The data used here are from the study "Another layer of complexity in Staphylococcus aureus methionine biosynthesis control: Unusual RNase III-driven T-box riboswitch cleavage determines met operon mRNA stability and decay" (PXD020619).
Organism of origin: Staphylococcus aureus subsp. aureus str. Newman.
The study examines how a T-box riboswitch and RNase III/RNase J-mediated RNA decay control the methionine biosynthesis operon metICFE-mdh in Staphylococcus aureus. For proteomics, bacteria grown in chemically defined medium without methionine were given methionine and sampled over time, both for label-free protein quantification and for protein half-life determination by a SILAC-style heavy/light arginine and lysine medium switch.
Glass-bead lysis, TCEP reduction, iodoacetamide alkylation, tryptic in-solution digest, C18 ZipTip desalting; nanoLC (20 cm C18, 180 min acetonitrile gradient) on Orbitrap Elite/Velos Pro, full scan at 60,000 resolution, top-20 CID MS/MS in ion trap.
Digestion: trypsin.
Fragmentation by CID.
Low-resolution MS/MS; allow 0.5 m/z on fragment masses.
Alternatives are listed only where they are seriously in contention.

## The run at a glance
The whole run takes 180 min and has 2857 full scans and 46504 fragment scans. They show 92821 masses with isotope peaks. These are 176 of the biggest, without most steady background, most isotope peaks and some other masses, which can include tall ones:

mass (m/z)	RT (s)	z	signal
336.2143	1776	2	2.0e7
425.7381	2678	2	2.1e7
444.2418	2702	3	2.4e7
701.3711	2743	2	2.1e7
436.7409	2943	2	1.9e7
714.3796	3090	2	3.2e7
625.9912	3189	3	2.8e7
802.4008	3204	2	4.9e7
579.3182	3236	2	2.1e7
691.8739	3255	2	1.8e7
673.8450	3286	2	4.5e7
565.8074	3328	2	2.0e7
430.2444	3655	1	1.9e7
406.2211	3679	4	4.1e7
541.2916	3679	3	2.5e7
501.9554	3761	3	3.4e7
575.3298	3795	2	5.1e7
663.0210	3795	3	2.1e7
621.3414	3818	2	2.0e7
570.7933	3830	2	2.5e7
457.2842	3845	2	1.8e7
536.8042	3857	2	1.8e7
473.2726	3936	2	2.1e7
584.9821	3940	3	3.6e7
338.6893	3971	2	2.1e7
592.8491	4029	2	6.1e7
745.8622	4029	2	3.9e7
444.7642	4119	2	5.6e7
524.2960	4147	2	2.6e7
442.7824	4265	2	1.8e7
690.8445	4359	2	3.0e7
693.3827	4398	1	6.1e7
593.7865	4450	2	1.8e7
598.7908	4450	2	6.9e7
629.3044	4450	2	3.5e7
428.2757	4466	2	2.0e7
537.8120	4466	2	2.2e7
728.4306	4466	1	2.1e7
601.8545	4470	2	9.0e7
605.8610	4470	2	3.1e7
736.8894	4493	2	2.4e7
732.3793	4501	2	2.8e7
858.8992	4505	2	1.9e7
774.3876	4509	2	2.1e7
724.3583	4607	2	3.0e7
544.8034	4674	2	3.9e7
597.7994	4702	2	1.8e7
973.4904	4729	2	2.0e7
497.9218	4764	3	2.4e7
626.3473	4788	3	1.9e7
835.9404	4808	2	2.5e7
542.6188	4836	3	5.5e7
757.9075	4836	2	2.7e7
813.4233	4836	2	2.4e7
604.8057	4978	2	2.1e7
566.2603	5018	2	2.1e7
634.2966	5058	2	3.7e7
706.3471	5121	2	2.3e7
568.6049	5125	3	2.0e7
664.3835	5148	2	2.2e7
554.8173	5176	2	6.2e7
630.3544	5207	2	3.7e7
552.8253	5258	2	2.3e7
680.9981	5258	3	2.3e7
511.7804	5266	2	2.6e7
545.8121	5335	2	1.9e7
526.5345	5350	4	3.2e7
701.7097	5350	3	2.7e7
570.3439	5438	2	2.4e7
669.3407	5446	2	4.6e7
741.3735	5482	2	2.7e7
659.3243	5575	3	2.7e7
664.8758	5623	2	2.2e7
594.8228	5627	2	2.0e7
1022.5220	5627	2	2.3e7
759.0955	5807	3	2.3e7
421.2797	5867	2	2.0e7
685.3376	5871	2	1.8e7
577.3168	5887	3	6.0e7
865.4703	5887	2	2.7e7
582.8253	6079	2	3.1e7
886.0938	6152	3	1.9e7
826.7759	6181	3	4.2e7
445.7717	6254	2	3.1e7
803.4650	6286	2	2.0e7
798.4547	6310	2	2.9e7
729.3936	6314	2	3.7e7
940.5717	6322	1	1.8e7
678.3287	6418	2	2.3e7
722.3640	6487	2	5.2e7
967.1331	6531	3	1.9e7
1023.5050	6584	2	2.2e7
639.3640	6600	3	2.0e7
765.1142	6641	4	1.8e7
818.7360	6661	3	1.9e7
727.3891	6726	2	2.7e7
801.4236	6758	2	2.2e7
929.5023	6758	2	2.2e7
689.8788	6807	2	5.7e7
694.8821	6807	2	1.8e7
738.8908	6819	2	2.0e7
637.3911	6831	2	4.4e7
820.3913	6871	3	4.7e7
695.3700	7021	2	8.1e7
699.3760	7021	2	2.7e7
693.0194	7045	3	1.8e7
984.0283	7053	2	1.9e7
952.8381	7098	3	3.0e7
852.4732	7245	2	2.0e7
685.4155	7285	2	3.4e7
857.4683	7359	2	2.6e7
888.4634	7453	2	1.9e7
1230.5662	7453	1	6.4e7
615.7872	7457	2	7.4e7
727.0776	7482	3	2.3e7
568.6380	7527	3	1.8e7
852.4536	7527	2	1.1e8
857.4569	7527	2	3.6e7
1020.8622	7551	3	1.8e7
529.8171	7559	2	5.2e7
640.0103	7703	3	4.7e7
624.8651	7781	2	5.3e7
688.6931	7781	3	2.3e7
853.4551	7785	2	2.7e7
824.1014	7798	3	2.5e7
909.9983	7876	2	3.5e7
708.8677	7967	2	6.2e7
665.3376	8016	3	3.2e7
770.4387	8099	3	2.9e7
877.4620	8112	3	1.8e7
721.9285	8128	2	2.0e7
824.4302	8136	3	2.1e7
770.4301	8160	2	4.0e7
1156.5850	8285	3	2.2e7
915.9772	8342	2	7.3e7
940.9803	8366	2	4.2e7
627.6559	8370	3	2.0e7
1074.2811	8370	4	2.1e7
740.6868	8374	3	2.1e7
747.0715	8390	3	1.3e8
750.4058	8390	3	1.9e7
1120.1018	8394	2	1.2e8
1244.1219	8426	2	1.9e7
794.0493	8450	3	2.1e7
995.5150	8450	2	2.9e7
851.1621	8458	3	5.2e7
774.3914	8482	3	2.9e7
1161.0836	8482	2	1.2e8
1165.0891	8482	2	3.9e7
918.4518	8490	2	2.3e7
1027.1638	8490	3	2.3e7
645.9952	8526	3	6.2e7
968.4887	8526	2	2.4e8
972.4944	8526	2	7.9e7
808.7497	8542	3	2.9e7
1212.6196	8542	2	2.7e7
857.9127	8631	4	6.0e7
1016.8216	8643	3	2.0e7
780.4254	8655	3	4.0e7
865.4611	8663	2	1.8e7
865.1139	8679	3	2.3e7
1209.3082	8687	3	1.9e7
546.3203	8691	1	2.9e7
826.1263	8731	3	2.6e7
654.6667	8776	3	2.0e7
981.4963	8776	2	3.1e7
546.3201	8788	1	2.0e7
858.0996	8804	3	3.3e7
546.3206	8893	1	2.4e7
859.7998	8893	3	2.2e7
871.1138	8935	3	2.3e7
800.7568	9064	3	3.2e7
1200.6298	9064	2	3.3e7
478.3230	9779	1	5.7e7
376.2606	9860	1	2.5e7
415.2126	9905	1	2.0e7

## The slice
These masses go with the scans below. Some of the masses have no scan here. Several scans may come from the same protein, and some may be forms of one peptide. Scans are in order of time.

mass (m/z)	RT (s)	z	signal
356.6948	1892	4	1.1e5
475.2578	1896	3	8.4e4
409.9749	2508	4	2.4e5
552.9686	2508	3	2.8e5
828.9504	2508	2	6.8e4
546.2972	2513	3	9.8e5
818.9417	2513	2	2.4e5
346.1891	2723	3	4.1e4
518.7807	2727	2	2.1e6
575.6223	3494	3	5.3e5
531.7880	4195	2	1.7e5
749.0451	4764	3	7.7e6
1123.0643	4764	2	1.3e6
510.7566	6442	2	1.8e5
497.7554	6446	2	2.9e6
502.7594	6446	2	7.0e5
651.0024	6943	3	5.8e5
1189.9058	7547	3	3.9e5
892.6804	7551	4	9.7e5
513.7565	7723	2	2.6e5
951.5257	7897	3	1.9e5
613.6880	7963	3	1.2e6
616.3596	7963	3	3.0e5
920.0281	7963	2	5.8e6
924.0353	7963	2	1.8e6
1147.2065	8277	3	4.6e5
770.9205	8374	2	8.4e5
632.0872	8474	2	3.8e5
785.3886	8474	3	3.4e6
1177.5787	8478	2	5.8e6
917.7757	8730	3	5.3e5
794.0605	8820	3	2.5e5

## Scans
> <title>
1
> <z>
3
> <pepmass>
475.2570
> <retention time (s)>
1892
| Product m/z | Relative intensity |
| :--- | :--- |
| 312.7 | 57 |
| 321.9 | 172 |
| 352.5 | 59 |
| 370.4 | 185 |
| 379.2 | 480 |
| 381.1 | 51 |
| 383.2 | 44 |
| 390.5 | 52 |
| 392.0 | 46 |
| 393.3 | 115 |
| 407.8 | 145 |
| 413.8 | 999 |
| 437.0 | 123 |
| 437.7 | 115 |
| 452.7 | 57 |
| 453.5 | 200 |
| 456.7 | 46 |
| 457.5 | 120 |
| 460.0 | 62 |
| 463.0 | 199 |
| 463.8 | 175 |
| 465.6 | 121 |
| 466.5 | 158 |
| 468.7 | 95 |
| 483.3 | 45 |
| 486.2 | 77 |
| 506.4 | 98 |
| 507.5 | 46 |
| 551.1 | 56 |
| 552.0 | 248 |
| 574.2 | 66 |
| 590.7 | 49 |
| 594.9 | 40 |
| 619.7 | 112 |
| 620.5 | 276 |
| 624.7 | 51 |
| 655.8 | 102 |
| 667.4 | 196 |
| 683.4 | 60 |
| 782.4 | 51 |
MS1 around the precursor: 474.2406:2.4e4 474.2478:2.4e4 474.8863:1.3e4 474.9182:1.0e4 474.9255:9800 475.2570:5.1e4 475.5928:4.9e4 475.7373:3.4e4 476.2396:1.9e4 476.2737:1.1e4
Peak identities: {"y_3 +HAR[Label:13C(6)15N(4)]": 393.3, "y_4 +L": 506.4, "y_5^2 +K[Label:13C(6)15N(2)]": 321.9, "y_6^2 +D": 379.2, "y_7^2 +D": 437.0, "y_9^2 +MV": 552.0, "y_11^2 +AH": 655.8, "b_6": 667.4, "b_7 +D": 782.4, "b_7^2": 392.0, "b_8^2 +K[Label:13C(6)15N(2)]": 460.0, "y_10^3 or b_11^3": 413.8, "y_10^2 or b_11^2": 620.5}
Likeliest peptide: LAHMVDDK[Label:13C(6)15N(2)]LHAR[Label:13C(6)15N(4)]
Estimated confidence: near certain, 99%
Protein: DNA-directed RNA polymerase subunit beta (rpoB, A6QEJ4)

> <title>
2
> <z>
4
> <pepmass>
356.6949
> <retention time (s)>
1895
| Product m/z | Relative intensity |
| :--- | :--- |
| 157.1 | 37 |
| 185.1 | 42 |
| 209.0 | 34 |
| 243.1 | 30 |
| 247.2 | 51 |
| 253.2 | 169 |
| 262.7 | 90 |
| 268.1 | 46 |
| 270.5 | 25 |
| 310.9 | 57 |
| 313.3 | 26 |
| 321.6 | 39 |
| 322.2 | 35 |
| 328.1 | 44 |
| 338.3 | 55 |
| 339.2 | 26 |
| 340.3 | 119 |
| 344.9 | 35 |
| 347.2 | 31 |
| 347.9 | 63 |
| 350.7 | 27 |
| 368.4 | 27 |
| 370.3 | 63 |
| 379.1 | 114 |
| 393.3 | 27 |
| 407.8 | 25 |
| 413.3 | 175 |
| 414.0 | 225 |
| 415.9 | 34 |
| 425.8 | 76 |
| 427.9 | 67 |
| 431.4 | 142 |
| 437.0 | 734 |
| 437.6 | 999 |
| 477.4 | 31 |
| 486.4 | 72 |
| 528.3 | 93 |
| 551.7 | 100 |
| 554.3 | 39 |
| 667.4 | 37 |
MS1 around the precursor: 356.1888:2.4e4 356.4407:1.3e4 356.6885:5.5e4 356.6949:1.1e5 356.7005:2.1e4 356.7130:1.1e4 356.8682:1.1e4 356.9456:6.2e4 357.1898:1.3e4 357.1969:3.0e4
The same neutral mass as scan 1, at another charge and at about the same time. Recurring here: scan 1's b_6, y_3, y_6^2, y_7^2 and y_9^2.
Peak identities: {"y_3 +HAR[Label:13C(6)15N(4)]": 393.3, "y_6^2 +DK[Label:13C(6)15N(2)]L": 379.1, "y_6^3": 253.2, "y_7^2 +D": 437.0, "y_8^2 +V": 486.4, "y_9^2 +M": 551.7, "y_11^3 +AH": 437.6, "b_3 +LAH": 322.2, "b_6 +MVD": 667.4, "a_2": 157.1, "y_10^3 or b_11^3": 414.0}
Likeliest peptide: LAHMVDDK[Label:13C(6)15N(2)]LHAR[Label:13C(6)15N(4)]
Estimated confidence: near certain, 99%
Protein: DNA-directed RNA polymerase subunit beta (rpoB, A6QEJ4)

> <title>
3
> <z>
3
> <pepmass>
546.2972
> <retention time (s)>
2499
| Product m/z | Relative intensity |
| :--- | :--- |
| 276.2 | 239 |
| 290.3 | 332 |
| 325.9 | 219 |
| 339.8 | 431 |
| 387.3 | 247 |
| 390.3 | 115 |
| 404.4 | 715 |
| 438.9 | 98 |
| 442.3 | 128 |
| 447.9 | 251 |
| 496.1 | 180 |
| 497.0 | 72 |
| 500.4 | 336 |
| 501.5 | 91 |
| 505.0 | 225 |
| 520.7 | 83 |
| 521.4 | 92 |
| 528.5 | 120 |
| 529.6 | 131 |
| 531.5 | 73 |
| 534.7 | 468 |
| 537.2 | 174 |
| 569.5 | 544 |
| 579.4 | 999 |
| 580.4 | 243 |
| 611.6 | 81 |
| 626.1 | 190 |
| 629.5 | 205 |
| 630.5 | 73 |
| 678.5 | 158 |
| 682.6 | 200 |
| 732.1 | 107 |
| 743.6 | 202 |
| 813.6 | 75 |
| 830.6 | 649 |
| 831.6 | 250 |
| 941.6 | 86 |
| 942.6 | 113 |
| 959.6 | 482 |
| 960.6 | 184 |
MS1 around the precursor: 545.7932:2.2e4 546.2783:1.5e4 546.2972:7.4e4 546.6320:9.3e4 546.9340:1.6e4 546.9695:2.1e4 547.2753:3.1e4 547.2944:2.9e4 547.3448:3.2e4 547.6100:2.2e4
Peak identities: {"y_3 +LVR": 387.3, "y_4 +I": 500.4, "y_5 +E": 629.5, "y_6 +N": 743.6, "y_7 +S": 830.6, "y_8 +E": 959.6, "b_4": 442.3, "b_5 +H": 579.4, "b_5^2": 290.3, "b_6 +V": 678.5, "b_6^2": 339.8, "b_7^2 +E": 404.4, "b_8^2 +S": 447.9, "b_9^2 +N": 505.0, "b_10^2 +E": 569.5, "b_11^2 +I": 626.1, "b_12^2 +L": 682.6, "b_13^2 +V": 732.1, "y_7-17": 813.6, "y_8-18": 941.6, "y_8-17": 942.6, "b_8-18^2": 438.9, "b_9-18^2": 496.1, "y_4 13C": 501.5, "b_5 13C": 580.4, "y_5 13C": 630.5, "y_7 13C": 831.6, "y_8 13C": 960.6}
Likeliest peptide: GRVEHVESNEILVR
Estimated confidence: near certain, 99%
Protein: DNA-directed RNA polymerase subunit beta (rpoB, A6QEJ4)

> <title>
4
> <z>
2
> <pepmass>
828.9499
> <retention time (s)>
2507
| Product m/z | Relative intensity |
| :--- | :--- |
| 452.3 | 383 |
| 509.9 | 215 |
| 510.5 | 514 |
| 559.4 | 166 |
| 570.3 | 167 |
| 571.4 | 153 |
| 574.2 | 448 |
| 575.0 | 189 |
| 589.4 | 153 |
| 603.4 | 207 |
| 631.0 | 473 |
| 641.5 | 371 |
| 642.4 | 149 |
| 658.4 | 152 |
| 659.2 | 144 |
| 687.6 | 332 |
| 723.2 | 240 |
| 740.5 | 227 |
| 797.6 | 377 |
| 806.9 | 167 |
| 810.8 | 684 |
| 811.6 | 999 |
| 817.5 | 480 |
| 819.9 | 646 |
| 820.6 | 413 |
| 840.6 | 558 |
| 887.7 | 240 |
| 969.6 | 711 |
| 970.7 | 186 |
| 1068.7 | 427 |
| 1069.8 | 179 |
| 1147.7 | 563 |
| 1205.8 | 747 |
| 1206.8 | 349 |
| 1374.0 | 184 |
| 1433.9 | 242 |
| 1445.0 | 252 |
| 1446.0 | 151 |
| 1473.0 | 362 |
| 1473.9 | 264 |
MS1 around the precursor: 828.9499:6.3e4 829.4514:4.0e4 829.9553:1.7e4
Peak identities: {"y_4": 510.5, "y_7 +SNE": 840.6, "y_8 +E": 969.6, "y_9 +V": 1068.7, "y_10 +H": 1205.8, "y_10^2": 603.4, "y_12 +VE": 1433.9, "b_4": 452.3, "b_5 +H": 589.4, "b_7 +VE": 817.5, "b_9^2 +SN": 509.9, "b_10 +E": 1147.7, "b_11^2 +I": 631.0, "b_12 +L": 1374.0, "b_12^2": 687.6, "b_13 +V": 1473.0, "y_11-18^2": 659.2, "parent-18^2": 819.9, "y_8 13C": 970.7, "y_9 13C": 1069.8, "y_10 13C": 1206.8, "b_13 13C": 1473.9}
Likeliest peptide: GR[Label:13C(6)15N(4)]VEHVESNEILVR[Label:13C(6)15N(4)]
Estimated confidence: near certain, 99%
Protein: DNA-directed RNA polymerase subunit beta (rpoB, A6QEJ4)

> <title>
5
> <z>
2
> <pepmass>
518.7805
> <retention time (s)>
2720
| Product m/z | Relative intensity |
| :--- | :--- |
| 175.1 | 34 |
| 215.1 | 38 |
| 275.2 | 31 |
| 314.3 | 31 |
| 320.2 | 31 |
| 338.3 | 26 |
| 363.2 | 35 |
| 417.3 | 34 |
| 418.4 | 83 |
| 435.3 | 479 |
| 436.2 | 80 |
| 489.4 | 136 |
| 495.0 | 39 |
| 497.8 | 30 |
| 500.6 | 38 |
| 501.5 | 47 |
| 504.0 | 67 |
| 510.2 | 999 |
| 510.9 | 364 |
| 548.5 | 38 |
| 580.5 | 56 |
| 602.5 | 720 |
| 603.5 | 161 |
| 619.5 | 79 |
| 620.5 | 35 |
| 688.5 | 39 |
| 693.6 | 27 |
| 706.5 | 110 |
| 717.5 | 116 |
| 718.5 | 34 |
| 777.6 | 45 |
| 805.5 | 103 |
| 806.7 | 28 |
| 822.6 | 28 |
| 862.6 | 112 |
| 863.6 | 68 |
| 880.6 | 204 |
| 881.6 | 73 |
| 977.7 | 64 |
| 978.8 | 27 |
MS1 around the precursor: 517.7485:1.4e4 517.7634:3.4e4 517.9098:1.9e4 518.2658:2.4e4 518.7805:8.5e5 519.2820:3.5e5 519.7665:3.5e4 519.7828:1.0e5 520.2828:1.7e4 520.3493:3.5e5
Peak identities: {"y_1 +R": 175.1, "y_4 +SVG": 418.4, "y_5 +A": 489.4, "y_6 +L": 602.5, "y_7 +D": 717.5, "y_8 +Y": 880.6, "b_2 +RY": 320.2, "b_3 +D": 435.3, "b_4 +L": 548.5, "b_5 +A": 619.5, "b_6 +S": 706.5, "b_7 +V": 805.5, "b_8 +G": 862.6, "y_3-17": 314.3, "b_3-18": 417.3, "b_6-18": 688.5, "parent-18^2": 510.2, "b_3 13C": 436.2, "y_6 13C": 603.5, "b_5 13C": 620.5, "y_7 13C": 718.5, "b_7 13C": 806.7, "y_8 13C": 881.6}
Likeliest peptide: RYDLASVGR
Estimated confidence: near certain, 99%
Protein: DNA-directed RNA polymerase subunit beta (rpoB, A6QEJ4)

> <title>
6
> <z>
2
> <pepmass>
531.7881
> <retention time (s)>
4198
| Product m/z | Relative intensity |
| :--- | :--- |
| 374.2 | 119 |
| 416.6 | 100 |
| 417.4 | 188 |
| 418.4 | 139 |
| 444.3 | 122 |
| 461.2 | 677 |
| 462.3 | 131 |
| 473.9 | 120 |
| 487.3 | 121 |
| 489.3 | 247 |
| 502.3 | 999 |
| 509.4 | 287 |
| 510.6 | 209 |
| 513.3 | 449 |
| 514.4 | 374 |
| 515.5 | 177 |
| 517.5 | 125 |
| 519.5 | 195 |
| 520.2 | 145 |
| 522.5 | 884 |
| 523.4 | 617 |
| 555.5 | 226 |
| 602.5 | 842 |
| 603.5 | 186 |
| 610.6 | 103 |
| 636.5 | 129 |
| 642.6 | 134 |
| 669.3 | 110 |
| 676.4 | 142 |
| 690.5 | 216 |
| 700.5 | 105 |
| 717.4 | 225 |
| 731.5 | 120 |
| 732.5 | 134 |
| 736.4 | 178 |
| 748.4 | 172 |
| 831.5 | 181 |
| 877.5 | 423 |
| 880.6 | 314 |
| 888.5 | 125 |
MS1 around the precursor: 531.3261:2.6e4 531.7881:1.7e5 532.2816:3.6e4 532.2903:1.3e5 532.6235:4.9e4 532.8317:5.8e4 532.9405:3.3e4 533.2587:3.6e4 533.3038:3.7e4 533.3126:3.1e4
Against scan 5, the neutral mass is about 26.02 Da heavier. Shared peaks include scan 5's y_5, y_6, y_7 and y_8. Shifted by that mass: scan 5's b_3 to 461.2, b_6 to 732.5, b_7 to 831.5, b_8 to 888.5.
Peak identities: {"y_5": 489.3, "y_6 +L": 602.5, "y_7 +D": 717.4, "y_8 +Y": 880.6, "b_3 +[Delta:H(2)C(2)]-RYD": 461.2, "b_6 +LAS": 732.5, "b_7 +V": 831.5, "b_8 +G": 888.5, "b_3-17": 444.3, "parent-18^2": 522.5, "b_3 13C": 462.3, "y_6 13C": 603.5}
Likeliest peptide: [Delta:H(2)C(2)]-RYDLASVGR
Estimated confidence: likely, 80%
Protein: DNA-directed RNA polymerase subunit beta (rpoB, A6QEJ4), if the peptide is right

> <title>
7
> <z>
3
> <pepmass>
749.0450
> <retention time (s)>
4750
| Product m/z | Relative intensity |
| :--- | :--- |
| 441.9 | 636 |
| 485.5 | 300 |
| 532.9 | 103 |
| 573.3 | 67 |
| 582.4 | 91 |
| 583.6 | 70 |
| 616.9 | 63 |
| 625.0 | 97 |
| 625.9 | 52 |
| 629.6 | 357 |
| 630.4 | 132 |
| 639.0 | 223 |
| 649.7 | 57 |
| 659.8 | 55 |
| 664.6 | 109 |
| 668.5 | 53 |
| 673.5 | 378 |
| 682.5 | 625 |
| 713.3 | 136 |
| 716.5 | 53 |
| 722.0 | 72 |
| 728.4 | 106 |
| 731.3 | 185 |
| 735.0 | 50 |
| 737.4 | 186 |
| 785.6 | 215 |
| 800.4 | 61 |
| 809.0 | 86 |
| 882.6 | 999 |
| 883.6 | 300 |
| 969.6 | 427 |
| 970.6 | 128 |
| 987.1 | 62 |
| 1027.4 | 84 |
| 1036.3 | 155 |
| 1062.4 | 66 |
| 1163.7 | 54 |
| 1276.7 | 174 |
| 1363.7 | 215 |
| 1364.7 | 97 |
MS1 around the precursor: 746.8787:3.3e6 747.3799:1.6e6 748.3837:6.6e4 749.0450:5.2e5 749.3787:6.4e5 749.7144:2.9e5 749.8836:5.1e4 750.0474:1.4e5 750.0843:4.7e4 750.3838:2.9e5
Peak identities: {"y_5": 629.6, "y_6 +V": 728.4, "y_7 +G": 785.6, "y_8 +P": 882.6, "y_8^2": 441.9, "y_9 +S": 969.6, "y_9^2": 485.5, "b_9": 1062.4, "b_10 +T": 1163.7, "b_10^2": 582.4, "b_11 +L": 1276.7, "b_11^2": 639.0, "b_12 +S": 1363.7, "b_12^2": 682.5, "b_13^2 +P": 731.3, "b_15^2 +GV": 809.0, "b_19^2": 1036.3, "y_10-18^2": 532.9, "b_10-18^2": 573.3, "b_12-18^2": 673.5, "b_13-18^2": 722.0, "b_19-18^2 or b_19-17^2": 1027.4, "y_5 13C": 630.4, "y_8 13C": 883.6, "y_9 13C": 970.6, "b_12 13C": 1364.7}
Likeliest peptide: VFNREEGDDTLSPGVNQLVR
Estimated confidence: near certain, 99%
Protein: DNA-directed RNA polymerase subunit beta (rpoB, A6QEJ4)

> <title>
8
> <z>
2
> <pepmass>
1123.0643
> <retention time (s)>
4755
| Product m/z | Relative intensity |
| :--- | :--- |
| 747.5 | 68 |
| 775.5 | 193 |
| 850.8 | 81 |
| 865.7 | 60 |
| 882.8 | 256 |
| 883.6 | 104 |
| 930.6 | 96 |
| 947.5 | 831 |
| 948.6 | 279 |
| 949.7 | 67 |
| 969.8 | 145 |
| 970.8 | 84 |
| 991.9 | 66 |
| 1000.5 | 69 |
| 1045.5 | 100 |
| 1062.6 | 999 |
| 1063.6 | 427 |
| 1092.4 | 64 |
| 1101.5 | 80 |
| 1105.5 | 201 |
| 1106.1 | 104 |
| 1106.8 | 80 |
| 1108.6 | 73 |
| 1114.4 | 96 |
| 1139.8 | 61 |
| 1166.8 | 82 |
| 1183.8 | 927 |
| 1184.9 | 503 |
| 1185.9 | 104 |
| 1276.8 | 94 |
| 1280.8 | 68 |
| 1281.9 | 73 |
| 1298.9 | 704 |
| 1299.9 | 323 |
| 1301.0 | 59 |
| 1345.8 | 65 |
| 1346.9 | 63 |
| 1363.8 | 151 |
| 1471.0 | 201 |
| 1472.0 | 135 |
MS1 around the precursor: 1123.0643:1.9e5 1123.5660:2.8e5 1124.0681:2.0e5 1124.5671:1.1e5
The same neutral mass as scan 7, at another charge and at about the same time. Shared peaks include that scan's b_9, b_11, b_12, y_8 and y_9.
Peak identities: {"y_8": 882.8, "y_9 +S": 969.8, "y_11 +TL": 1183.8, "y_12 +D": 1298.9, "y_14 +GD": 1471.0, "y_18^2": 1000.5, "b_6": 775.5, "b_8 +GD": 947.5, "b_9 +D": 1062.6, "b_11 +TL": 1276.8, "b_12 +S": 1363.8, "y_8-17": 865.7, "y_11-17": 1166.8, "y_12-18": 1280.8, "y_12-17": 1281.9, "b_8-17": 930.6, "b_9-17": 1045.5, "b_12-18": 1345.8, "a_6": 747.5, "parent-18^2": 1114.4, "y_8 13C": 883.6, "b_8 13C": 948.6, "y_9 13C": 970.8, "b_9 13C": 1063.6, "y_11 13C": 1184.9, "y_12 13C": 1299.9, "y_14 13C": 1472.0}
Likeliest peptide: VFNREEGDDTLSPGVNQLVR
Estimated confidence: very likely, 90%
Protein: DNA-directed RNA polymerase subunit beta (rpoB, A6QEJ4)

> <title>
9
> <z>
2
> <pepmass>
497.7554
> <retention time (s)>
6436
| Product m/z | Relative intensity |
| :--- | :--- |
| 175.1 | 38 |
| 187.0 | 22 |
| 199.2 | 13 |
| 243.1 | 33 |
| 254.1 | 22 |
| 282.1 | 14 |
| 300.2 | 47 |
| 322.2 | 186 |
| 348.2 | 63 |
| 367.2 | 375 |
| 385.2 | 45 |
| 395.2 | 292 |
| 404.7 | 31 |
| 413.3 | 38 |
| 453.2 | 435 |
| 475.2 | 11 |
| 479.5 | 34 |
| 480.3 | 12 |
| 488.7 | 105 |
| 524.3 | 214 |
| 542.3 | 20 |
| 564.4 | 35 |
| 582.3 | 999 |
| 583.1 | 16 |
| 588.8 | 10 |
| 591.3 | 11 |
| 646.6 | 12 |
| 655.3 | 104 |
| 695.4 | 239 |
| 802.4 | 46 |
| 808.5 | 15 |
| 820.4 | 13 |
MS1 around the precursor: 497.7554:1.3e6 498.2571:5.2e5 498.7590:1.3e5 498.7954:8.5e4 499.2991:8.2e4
Peak identities: {"y_1 +R": 175.1, "y_2 +F": 322.2, "y_3 +M": 453.2, "y_4 +E": 582.3, "y_5 +I": 695.4, "y_5^2": 348.2, "y_6^2 +L": 404.7, "b_2 +EG": 187.0, "b_3 +L": 300.2, "b_4 +I": 413.3, "b_5 +E": 542.3, "b_7 +MF": 820.4, "b_3-18": 282.1, "b_4-18": 395.2, "b_5-18": 524.3, "b_6-18": 655.3, "b_7-18": 802.4, "a_4": 385.2, "parent-18^2": 488.7, "y_4 13C": 583.1}
Likeliest peptide: EGLIEMFR
Estimated confidence: near certain, 99%
Protein: DNA-directed RNA polymerase subunit beta (rpoB, A6QEJ4)

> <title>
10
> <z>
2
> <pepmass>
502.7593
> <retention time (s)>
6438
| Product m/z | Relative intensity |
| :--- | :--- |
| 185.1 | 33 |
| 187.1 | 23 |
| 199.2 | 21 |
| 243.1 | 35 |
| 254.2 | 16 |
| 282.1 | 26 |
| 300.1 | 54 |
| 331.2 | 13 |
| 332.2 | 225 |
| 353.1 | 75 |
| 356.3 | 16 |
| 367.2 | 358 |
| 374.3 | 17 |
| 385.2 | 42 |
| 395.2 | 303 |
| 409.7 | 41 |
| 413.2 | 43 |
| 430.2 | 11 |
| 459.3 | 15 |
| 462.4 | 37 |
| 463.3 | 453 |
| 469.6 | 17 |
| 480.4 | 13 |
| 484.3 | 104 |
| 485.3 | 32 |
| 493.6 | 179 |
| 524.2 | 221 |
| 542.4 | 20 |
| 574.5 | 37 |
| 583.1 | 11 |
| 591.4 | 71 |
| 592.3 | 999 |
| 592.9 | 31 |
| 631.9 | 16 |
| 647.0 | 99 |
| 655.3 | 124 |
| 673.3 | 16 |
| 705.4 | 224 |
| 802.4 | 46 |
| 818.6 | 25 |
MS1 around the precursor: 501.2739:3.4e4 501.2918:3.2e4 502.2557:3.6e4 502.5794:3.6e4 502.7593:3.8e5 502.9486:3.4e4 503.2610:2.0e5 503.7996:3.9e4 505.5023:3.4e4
Compared with scan 9, the neutral mass is about 10.01 Da heavier. Shared peaks include scan 9's b_2, b_3, b_4 and b_5. Moved by the same mass: that scan's y_1 to 185.1, y_2 to 332.2, y_3 to 463.3, y_4 to 592.3, y_5 to 705.4.
Peak identities: {"y_1 +R[Label:13C(6)15N(4)]": 185.1, "y_2 +F": 332.2, "y_3 +M": 463.3, "y_4 +E": 592.3, "y_5 +I": 705.4, "y_6 +L": 818.6, "y_6^2": 409.7, "b_2 +EG": 187.1, "b_3 +L": 300.1, "b_4 +I": 413.2, "b_5 +E": 542.4, "b_6 +M": 673.3, "b_3-18": 282.1, "b_4-18": 395.2, "b_5-18": 524.2, "b_6-18": 655.3, "b_7-18": 802.4, "a_4": 385.2, "parent-18^2": 493.6}
Likeliest peptide: EGLIEMFR[Label:13C(6)15N(4)]
Estimated confidence: near certain, 99%
Protein: DNA-directed RNA polymerase subunit beta (rpoB, A6QEJ4)

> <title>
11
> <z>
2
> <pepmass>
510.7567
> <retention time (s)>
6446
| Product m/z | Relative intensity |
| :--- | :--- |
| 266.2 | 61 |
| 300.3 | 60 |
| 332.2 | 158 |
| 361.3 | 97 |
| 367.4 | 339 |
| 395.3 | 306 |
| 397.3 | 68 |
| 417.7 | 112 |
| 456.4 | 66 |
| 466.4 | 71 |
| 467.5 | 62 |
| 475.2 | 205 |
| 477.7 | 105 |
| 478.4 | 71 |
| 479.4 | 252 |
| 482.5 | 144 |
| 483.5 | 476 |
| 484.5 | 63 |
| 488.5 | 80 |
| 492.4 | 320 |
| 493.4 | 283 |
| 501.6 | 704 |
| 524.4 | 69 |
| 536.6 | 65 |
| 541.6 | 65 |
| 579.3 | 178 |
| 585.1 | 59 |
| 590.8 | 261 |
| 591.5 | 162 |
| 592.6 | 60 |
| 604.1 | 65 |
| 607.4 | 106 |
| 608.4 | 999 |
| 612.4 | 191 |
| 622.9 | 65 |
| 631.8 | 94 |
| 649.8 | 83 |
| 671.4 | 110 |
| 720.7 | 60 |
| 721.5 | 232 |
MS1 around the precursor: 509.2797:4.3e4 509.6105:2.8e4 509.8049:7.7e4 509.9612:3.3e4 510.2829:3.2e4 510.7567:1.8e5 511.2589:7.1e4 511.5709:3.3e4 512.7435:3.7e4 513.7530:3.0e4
Against scan 10, the neutral mass is about 15.99 Da heavier. Shared peaks include scan 10's b_3 and y_2. Shifted by that mass: scan 10's y_3 to 479.4, y_4 to 608.4, y_5 to 721.5.
Peak identities: {"y_2 +FR[Label:13C(6)15N(4)]": 332.2, "y_3 +M[Oxidation]": 479.4, "y_4 +E": 608.4, "y_5 +I": 721.5, "y_5^2": 361.3, "b_3 +EGL": 300.3, "b_4-18": 395.3, "b_5-18": 524.4, "b_6-18": 671.4, "parent-18^2": 501.6}
Likeliest peptide: EGLIEM[Oxidation]FR[Label:13C(6)15N(4)]
Estimated confidence: near certain, 99%
Protein: DNA-directed RNA polymerase subunit beta (rpoB, A6QEJ4)

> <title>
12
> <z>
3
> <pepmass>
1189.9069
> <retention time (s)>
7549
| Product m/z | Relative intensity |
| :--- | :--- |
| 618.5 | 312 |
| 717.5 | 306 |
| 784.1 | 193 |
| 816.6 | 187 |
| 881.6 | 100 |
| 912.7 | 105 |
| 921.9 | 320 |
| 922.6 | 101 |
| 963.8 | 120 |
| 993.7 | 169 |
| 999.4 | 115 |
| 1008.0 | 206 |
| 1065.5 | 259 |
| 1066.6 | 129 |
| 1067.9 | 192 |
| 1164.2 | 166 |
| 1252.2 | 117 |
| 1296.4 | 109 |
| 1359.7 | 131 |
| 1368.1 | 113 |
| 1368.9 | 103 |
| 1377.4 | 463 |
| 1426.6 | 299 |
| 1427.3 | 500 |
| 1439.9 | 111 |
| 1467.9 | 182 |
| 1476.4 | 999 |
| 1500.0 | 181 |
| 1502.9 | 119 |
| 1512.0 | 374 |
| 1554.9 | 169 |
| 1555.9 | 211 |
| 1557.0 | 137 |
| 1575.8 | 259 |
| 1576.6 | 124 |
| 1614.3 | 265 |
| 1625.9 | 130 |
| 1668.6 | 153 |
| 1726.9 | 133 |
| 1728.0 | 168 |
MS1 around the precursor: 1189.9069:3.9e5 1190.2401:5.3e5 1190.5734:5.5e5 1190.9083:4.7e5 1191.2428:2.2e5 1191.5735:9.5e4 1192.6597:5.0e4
Peak identities: {"y_6": 618.5, "y_7 +V": 717.5, "y_8 +V": 816.6, "y_14": 1554.9, "y_15 +A": 1625.9, "y_16 +T": 1726.9, "b_9": 993.7, "b_16^2": 921.9, "b_25^2": 1426.6, "b_18^2 or b_27^3": 1008.0, "y_13 or y_26-18^2": 1439.9, "y_16 13C": 1728.0}
Likeliest peptide: KVDLDTHAITDQIDYLTADEEDSYVVAQANSK
Estimated confidence: very likely, 90%
Protein: DNA-directed RNA polymerase subunit beta (rpoB, A6QEJ4)

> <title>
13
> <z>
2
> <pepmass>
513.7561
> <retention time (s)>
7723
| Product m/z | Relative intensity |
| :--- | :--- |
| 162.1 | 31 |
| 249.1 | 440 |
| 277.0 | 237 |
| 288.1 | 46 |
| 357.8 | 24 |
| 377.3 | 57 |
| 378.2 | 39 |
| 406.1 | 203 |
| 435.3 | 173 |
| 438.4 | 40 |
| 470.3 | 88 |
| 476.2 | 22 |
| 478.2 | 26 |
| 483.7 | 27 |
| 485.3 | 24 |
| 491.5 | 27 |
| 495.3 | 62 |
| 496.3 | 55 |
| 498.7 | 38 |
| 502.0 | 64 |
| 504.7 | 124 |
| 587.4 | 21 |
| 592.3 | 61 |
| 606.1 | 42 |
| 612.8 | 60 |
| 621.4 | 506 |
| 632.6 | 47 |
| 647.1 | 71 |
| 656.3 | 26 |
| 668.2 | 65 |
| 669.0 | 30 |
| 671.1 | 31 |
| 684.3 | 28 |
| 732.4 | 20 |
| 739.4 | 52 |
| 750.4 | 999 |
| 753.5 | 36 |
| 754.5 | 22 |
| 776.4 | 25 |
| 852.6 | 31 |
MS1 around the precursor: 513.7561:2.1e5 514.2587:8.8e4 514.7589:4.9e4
Peak identities: {"y_2 +LR": 288.1, "y_3 +F": 435.3, "y_4 +W": 621.4, "y_5 +E": 750.4, "b_2 +[Delta:H(2)C(2)]-SY": 277.0, "b_3 +E": 406.1, "b_4 +W": 592.3, "b_5 +F": 739.4, "y_5-18": 732.4, "a_2": 249.1, "parent-18^2": 504.7}
Likeliest peptide: [Delta:H(2)C(2)]-SYEWFLR
Estimated confidence: toss-up, 60%
Protein: DNA-directed RNA polymerase subunit beta (rpoB, A6QEJ4), if the peptide is right

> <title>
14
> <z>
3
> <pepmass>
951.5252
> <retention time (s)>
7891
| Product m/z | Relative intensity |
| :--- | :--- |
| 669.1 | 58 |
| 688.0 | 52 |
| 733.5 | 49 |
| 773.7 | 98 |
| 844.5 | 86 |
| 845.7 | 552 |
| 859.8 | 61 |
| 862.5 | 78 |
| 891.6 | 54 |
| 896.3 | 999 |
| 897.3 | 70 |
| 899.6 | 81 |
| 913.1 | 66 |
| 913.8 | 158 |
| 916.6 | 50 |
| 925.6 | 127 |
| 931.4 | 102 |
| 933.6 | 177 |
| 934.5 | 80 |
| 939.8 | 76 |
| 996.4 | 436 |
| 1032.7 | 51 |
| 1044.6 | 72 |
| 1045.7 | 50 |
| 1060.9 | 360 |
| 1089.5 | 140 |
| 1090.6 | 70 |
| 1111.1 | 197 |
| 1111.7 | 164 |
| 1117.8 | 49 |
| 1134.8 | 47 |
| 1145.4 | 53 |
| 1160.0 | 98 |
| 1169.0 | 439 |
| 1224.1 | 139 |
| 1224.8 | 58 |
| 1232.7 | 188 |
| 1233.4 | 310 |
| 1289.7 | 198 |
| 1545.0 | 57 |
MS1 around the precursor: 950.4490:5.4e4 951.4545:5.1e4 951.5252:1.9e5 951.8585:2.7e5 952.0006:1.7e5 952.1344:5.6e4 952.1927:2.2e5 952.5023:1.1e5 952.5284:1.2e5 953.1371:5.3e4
Peak identities: {"y_11": 1224.1, "y_12^2 +L": 669.1, "y_15^2 +PQQ": 845.7, "y_16^2 +T": 896.3, "y_18^2 +SI": 996.4, "y_19^2 +E": 1060.9, "y_21^2 +DT": 1169.0, "b_6": 733.5, "b_7 +E": 862.5, "y_21-18^2": 1160.0, "b_7-18": 844.5, "b_9-18": 1044.6, "y_10 or y_20^2": 1111.1, "y_22^2 or a_11": 1232.7}
Likeliest peptide: [Carbamidomethyl]-MSIQDTESITPQQLINIRPVIASIK
Estimated confidence: long shot, 35%
Protein: DNA-directed RNA polymerase subunit beta (rpoB, A6QEJ4), if the peptide is right

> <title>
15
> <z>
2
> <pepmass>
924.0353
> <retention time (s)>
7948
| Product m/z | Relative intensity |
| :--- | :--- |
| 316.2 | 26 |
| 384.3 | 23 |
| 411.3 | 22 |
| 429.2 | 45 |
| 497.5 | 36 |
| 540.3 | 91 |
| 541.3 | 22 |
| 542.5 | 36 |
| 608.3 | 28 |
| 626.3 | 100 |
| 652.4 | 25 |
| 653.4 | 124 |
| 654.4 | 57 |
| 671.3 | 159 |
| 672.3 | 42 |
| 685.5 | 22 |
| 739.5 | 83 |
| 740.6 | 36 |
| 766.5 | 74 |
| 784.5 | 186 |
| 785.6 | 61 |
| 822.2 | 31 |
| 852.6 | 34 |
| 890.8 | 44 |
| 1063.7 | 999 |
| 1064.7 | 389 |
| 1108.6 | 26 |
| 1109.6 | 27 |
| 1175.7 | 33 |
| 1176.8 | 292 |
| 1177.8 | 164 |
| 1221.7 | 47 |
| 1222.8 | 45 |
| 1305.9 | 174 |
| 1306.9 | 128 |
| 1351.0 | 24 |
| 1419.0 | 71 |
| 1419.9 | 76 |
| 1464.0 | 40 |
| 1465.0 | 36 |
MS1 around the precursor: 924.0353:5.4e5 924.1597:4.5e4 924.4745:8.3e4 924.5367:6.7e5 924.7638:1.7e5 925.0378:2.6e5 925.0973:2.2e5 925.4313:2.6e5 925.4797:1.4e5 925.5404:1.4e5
Peak identities: {"y_3 +QTK[Label:13C(6)15N(2)]": 384.3, "y_4 +I": 497.5, "y_5 +E": 626.3, "y_6 +I": 739.5, "y_7 +L": 852.6, "y_9 +PN": 1063.7, "y_10 +L": 1176.8, "y_11 +E": 1305.9, "y_12 +L": 1419.0, "b_4": 429.2, "b_5 +L": 542.5, "b_6 +E": 671.3, "b_7 +L": 784.5, "b_10 +PNL": 1108.6, "b_11 +I": 1221.7, "b_12 +E": 1351.0, "b_13 +I": 1464.0, "y_5-18": 608.3, "b_4-18": 411.3, "b_7-18": 766.5, "b_6-18 or y_11^2": 653.4, "b_6 13C": 672.3, "y_6 13C": 740.6, "b_7 13C": 785.6, "y_9 13C": 1064.7, "y_10 13C": 1177.8, "b_11 13C": 1222.8, "y_11 13C": 1306.9, "y_12 13C": 1419.9, "b_13 13C": 1465.0}
Likeliest peptide: ISEVLELPNLIEIQTK[Label:13C(6)15N(2)]
Estimated confidence: near certain, 99%
Protein: DNA-directed RNA polymerase subunit beta (rpoB, A6QEJ4)

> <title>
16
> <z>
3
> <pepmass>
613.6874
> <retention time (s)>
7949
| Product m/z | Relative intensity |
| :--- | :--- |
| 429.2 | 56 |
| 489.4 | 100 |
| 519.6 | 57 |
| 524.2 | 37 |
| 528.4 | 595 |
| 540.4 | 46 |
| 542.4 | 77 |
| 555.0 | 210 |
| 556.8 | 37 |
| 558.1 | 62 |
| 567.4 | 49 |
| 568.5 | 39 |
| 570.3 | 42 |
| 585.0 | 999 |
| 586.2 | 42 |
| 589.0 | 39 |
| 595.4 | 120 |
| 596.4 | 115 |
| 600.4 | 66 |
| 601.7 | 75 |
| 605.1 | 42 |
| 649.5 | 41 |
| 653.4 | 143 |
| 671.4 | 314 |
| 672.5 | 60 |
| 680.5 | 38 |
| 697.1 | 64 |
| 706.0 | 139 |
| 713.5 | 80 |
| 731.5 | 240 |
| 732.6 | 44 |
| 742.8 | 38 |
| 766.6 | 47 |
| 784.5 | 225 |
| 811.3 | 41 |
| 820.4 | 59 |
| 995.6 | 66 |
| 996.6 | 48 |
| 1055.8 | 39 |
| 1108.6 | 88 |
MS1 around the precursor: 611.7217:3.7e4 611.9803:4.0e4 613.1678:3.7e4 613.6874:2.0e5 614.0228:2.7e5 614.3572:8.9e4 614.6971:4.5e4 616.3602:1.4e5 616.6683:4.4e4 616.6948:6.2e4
Relative to scan 15, the neutral mass is about 8.02 Da lighter. Shared peaks include scan 15's b_4, b_5, b_6, b_7 and b_10. Shifted by that mass: that scan's y_4 to 489.4, y_6 to 731.5, y_9 to 1055.8.
Peak identities: {"y_4": 489.4, "y_6 +IE": 731.5, "y_9 +PNL": 1055.8, "y_9^2": 528.4, "y_10^2 +L": 585.0, "y_11^2 +E": 649.5, "y_12^2 +L": 706.0, "b_4": 429.2, "b_5 +L": 542.4, "b_6 +E": 671.4, "b_7 +L": 784.5, "b_9 +PN": 995.6, "b_10 +L": 1108.6, "b_10^2": 555.0, "y_5-18": 600.4, "y_6-18": 713.5, "b_6-18": 653.4, "b_6 13C": 672.5, "b_9 13C": 996.6}
Likeliest peptide: ISEVLELPNLIEIQTK
Estimated confidence: near certain, 99%
Protein: DNA-directed RNA polymerase subunit beta (rpoB, A6QEJ4)

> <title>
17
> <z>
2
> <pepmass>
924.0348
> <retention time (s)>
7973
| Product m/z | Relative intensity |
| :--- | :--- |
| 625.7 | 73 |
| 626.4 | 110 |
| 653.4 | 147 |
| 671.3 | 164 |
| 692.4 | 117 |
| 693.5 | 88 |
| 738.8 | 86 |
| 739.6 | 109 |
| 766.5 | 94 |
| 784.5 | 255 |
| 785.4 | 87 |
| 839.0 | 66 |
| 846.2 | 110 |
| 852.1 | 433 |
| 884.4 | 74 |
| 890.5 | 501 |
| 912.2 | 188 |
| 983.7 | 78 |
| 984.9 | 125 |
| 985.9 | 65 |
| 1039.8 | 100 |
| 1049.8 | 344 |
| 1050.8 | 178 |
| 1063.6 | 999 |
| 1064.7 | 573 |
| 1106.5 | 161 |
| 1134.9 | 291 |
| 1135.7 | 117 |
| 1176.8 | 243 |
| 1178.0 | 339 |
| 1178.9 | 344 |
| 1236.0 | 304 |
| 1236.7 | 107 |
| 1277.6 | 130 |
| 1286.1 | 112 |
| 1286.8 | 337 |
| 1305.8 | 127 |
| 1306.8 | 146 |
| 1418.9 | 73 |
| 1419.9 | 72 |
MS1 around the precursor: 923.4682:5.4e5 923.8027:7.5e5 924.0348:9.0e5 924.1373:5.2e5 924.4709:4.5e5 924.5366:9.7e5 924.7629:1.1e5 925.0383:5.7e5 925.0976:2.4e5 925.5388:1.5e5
Same precursor as scan 15 and at about the same time. Recurring here: that scan's b_6, b_7, y_5, y_6, y_9, y_10, y_11 and y_12.
Peak identities: {"y_5": 626.4, "y_6 +I": 739.6, "y_9 +PNL": 1063.6, "y_10 +L": 1176.8, "y_11 +E": 1305.8, "y_12 +L": 1418.9, "b_6": 671.3, "b_7 +L": 784.5, "b_7-18": 766.5, "b_6-18 or y_11^2": 653.4, "b_7 13C": 785.4, "y_9 13C": 1064.7, "y_12 13C": 1419.9}
Likeliest peptide: ISEVLELPNLIEIQTK[Label:13C(6)15N(2)]
Estimated confidence: very likely, 90%
Protein: DNA-directed RNA polymerase subunit beta (rpoB, A6QEJ4)

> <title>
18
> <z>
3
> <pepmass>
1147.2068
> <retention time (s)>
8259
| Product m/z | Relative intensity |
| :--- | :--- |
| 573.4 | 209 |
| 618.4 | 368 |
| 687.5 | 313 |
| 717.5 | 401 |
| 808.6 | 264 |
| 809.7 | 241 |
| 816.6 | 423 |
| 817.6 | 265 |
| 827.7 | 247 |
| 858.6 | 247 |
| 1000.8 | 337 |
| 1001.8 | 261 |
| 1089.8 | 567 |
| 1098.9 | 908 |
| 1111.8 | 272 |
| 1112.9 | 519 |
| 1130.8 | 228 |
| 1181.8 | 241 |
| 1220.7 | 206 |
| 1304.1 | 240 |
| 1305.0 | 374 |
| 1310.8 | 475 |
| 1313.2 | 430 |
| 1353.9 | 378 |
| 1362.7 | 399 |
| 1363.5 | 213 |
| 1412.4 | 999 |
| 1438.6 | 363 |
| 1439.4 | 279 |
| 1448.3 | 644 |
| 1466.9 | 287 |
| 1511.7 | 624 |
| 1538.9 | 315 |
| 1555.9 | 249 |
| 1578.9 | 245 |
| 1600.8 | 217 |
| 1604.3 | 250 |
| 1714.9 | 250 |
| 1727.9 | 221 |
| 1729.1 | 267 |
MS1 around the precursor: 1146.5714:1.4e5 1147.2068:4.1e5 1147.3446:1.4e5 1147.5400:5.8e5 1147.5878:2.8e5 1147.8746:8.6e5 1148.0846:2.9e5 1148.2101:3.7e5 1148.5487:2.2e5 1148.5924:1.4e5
Against scan 12, the neutral mass is about 128.10 Da lighter. The peaks in common include scan 12's y_6, y_7 and y_8.
Peak identities: {"y_6": 618.4, "y_7 +V": 717.5, "y_8 +V": 816.6, "y_11 +DSY": 1181.8, "y_12 +E": 1310.8, "b_14": 1600.8, "b_18^2": 1000.8, "b_27^2": 1511.7, "y_8 13C": 817.6}
Likeliest peptide: VDLDTHAITDQIDYLTADEEDSYVVAQANSK
Estimated confidence: very likely, 90%
Protein: DNA-directed RNA polymerase subunit beta (rpoB, A6QEJ4)

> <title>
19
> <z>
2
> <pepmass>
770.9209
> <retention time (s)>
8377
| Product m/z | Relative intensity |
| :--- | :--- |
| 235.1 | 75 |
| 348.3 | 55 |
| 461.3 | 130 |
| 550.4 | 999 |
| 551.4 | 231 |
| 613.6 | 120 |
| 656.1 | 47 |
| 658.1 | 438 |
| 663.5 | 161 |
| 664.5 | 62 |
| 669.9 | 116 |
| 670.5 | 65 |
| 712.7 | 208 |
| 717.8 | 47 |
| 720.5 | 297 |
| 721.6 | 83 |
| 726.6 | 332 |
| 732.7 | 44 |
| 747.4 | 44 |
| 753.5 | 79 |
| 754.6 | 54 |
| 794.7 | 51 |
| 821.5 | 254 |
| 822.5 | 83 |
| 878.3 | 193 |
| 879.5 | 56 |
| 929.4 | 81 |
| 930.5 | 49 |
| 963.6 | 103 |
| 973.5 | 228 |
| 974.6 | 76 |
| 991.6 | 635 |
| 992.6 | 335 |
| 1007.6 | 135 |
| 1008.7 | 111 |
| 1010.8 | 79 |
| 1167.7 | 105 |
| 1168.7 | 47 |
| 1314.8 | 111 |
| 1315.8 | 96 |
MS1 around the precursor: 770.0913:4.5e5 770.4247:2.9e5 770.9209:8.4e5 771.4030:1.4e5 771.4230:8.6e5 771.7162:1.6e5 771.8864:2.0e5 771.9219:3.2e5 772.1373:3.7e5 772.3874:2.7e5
Peak identities: no ion series assigned
Likeliest peptide: none found

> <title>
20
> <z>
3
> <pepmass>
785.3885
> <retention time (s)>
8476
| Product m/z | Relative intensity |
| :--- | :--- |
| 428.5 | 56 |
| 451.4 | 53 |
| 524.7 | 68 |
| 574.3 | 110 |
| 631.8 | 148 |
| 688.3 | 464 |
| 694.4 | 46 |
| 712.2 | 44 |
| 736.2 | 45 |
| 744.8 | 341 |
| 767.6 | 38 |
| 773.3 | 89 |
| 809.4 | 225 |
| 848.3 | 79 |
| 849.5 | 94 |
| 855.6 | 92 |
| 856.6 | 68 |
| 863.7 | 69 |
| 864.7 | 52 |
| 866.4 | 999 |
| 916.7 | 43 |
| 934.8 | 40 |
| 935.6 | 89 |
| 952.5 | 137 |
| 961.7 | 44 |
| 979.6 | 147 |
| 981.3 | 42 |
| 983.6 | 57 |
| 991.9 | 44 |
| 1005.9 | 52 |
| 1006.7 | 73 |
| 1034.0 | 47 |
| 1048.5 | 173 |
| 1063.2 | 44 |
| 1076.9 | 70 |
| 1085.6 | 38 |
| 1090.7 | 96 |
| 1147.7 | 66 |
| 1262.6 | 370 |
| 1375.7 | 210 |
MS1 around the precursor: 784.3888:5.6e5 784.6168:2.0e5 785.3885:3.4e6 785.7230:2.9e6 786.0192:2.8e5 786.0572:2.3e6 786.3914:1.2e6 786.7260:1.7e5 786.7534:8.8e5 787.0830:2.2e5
Peak identities: {"y_3 +YLR": 451.4, "y_5 +NE": 694.4, "y_6 +D": 809.4, "y_7 +G": 866.4, "y_8 +L": 979.6, "y_17^2": 983.6, "y_19^2 +GF": 1085.6, "b_9": 935.6, "b_10 +I": 1048.5, "b_10^2": 524.7, "b_11 +V": 1147.7, "b_11^2": 574.3, "b_12 +D": 1262.6, "b_12^2": 631.8, "b_13 +L": 1375.7, "b_13^2": 688.3, "b_14^2 +L": 744.8, "b_15^2 +G": 773.3, "b_18^2 +DNE": 952.5, "b_19^2 +Y": 1034.0, "b_20^2 +L": 1090.7, "y_7-17": 849.5}
Likeliest peptide: ALGFSSDQEIVDLLGDNEYLR
Estimated confidence: near certain, 99%
Protein: DNA-directed RNA polymerase subunit beta (rpoB, A6QEJ4)

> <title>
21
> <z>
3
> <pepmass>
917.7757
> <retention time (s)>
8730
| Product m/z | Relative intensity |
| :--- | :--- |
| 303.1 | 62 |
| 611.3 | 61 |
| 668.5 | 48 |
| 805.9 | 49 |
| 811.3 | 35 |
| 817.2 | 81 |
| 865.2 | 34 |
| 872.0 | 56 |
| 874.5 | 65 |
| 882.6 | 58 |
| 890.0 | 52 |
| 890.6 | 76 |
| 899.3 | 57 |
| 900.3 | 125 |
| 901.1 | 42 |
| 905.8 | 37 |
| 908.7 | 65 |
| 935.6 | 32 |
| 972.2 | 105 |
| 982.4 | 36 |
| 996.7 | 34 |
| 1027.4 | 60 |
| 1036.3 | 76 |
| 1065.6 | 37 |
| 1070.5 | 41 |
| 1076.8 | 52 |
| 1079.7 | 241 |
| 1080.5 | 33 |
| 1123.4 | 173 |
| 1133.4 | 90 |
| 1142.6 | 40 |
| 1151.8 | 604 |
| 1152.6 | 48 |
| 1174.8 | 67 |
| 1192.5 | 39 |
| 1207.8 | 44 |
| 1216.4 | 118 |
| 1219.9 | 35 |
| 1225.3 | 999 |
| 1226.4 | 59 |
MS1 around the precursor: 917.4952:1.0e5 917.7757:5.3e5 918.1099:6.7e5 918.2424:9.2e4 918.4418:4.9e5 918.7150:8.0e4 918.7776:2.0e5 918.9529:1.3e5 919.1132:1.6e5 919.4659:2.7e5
Peak identities: {"y_8": 908.7, "y_15^2": 872.0, "y_17^2 +LS": 972.2, "y_18^2 +Q": 1036.3, "y_19^2 +S": 1079.7, "y_20^2 +S": 1123.4, "y_21^2 +G": 1151.8, "y_22^2 +F": 1225.3, "y_22^3": 817.2, "b_2 +[Delta:H(2)C(2)]-EF": 303.1, "y_8-18": 890.6, "y_22-18^2 or y_22-17^2": 1216.4}
Likeliest peptide: [Delta:H(2)C(2)]-EFFGSSQLSQFMDQANPLAELTHK
Estimated confidence: long shot, 35%
Protein: DNA-directed RNA polymerase subunit beta (rpoB, A6QEJ4), if the peptide is right

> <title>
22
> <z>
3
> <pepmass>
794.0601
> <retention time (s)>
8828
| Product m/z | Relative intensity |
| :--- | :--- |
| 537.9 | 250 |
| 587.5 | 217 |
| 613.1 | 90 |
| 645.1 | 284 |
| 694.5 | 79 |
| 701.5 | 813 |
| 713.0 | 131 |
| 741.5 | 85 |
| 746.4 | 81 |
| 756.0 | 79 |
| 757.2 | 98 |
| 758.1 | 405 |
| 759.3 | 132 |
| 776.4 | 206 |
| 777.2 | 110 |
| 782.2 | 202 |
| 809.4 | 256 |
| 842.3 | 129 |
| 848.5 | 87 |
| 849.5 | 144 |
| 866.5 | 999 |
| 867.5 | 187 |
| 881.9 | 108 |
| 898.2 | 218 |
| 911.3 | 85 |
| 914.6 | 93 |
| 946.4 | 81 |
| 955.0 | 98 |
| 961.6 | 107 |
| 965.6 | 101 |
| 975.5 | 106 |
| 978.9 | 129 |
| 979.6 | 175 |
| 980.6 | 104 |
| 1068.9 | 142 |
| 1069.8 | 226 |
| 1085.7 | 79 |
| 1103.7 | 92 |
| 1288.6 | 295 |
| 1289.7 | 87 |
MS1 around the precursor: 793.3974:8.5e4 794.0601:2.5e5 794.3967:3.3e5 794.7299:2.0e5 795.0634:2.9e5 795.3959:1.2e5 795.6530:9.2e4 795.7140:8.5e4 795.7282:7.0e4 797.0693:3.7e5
Peak identities: no ion series assigned
Likeliest peptide: none found

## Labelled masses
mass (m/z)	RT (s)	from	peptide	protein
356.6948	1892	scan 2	LAHMVDDK[Label:13C(6)15N(2)]LHAR[Label:13C(6)15N(4)]	rpoB
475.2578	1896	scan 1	LAHMVDDK[Label:13C(6)15N(2)]LHAR[Label:13C(6)15N(4)]	rpoB
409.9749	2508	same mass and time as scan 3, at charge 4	GRVEHVESNEILVR	rpoB
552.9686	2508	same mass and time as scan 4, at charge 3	GR[Label:13C(6)15N(4)]VEHVESNEILVR[Label:13C(6)15N(4)]	rpoB
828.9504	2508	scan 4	GR[Label:13C(6)15N(4)]VEHVESNEILVR[Label:13C(6)15N(4)]	rpoB
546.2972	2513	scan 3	GRVEHVESNEILVR	rpoB
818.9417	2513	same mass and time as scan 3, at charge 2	GRVEHVESNEILVR	rpoB
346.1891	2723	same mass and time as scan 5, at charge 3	RYDLASVGR	rpoB
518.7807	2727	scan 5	RYDLASVGR	rpoB
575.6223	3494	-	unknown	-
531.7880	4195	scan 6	[Delta:H(2)C(2)]-RYDLASVGR (uncertain)	rpoB, if the peptide is right
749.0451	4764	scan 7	VFNREEGDDTLSPGVNQLVR	rpoB
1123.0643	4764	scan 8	VFNREEGDDTLSPGVNQLVR	rpoB
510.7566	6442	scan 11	EGLIEM[Oxidation]FR[Label:13C(6)15N(4)]	rpoB
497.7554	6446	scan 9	EGLIEMFR	rpoB
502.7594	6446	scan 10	EGLIEMFR[Label:13C(6)15N(4)]	rpoB
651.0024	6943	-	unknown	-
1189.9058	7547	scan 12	KVDLDTHAITDQIDYLTADEEDSYVVAQANSK	rpoB
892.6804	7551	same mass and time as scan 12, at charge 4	KVDLDTHAITDQIDYLTADEEDSYVVAQANSK	rpoB
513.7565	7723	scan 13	[Delta:H(2)C(2)]-SYEWFLR (uncertain)	rpoB, if the peptide is right
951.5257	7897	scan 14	[Carbamidomethyl]-MSIQDTESITPQQLINIRPVIASIK (only a guess)	rpoB, if the peptide is right
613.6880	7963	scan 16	ISEVLELPNLIEIQTK	rpoB
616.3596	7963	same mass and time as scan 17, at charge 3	ISEVLELPNLIEIQTK[Label:13C(6)15N(2)]	rpoB
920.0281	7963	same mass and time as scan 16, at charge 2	ISEVLELPNLIEIQTK	rpoB
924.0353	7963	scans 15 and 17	ISEVLELPNLIEIQTK[Label:13C(6)15N(2)]	rpoB
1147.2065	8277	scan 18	VDLDTHAITDQIDYLTADEEDSYVVAQANSK	rpoB
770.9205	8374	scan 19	unknown	-
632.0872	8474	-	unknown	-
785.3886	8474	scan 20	ALGFSSDQEIVDLLGDNEYLR	rpoB
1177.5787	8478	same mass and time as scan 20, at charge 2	ALGFSSDQEIVDLLGDNEYLR	rpoB
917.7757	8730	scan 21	[Delta:H(2)C(2)]-EFFGSSQLSQFMDQANPLAELTHK (only a guess)	rpoB, if the peptide is right
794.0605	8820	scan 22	unknown	-

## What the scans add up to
- Scans 1, 2, 3, 4, 5, 7, 8, 9, 10, 11, 12, 15, 16, 17, 18 and 20: 9 peptides of DNA-directed RNA polymerase subunit beta (rpoB, A6QEJ4). These scans cover residues 20-35, 43-50, 198-218, 264-272, 548-579, 679-692, 891-910 and 1040-1051 of its 1183 residues. Scans 6, 13, 14 and 21 may belong here too.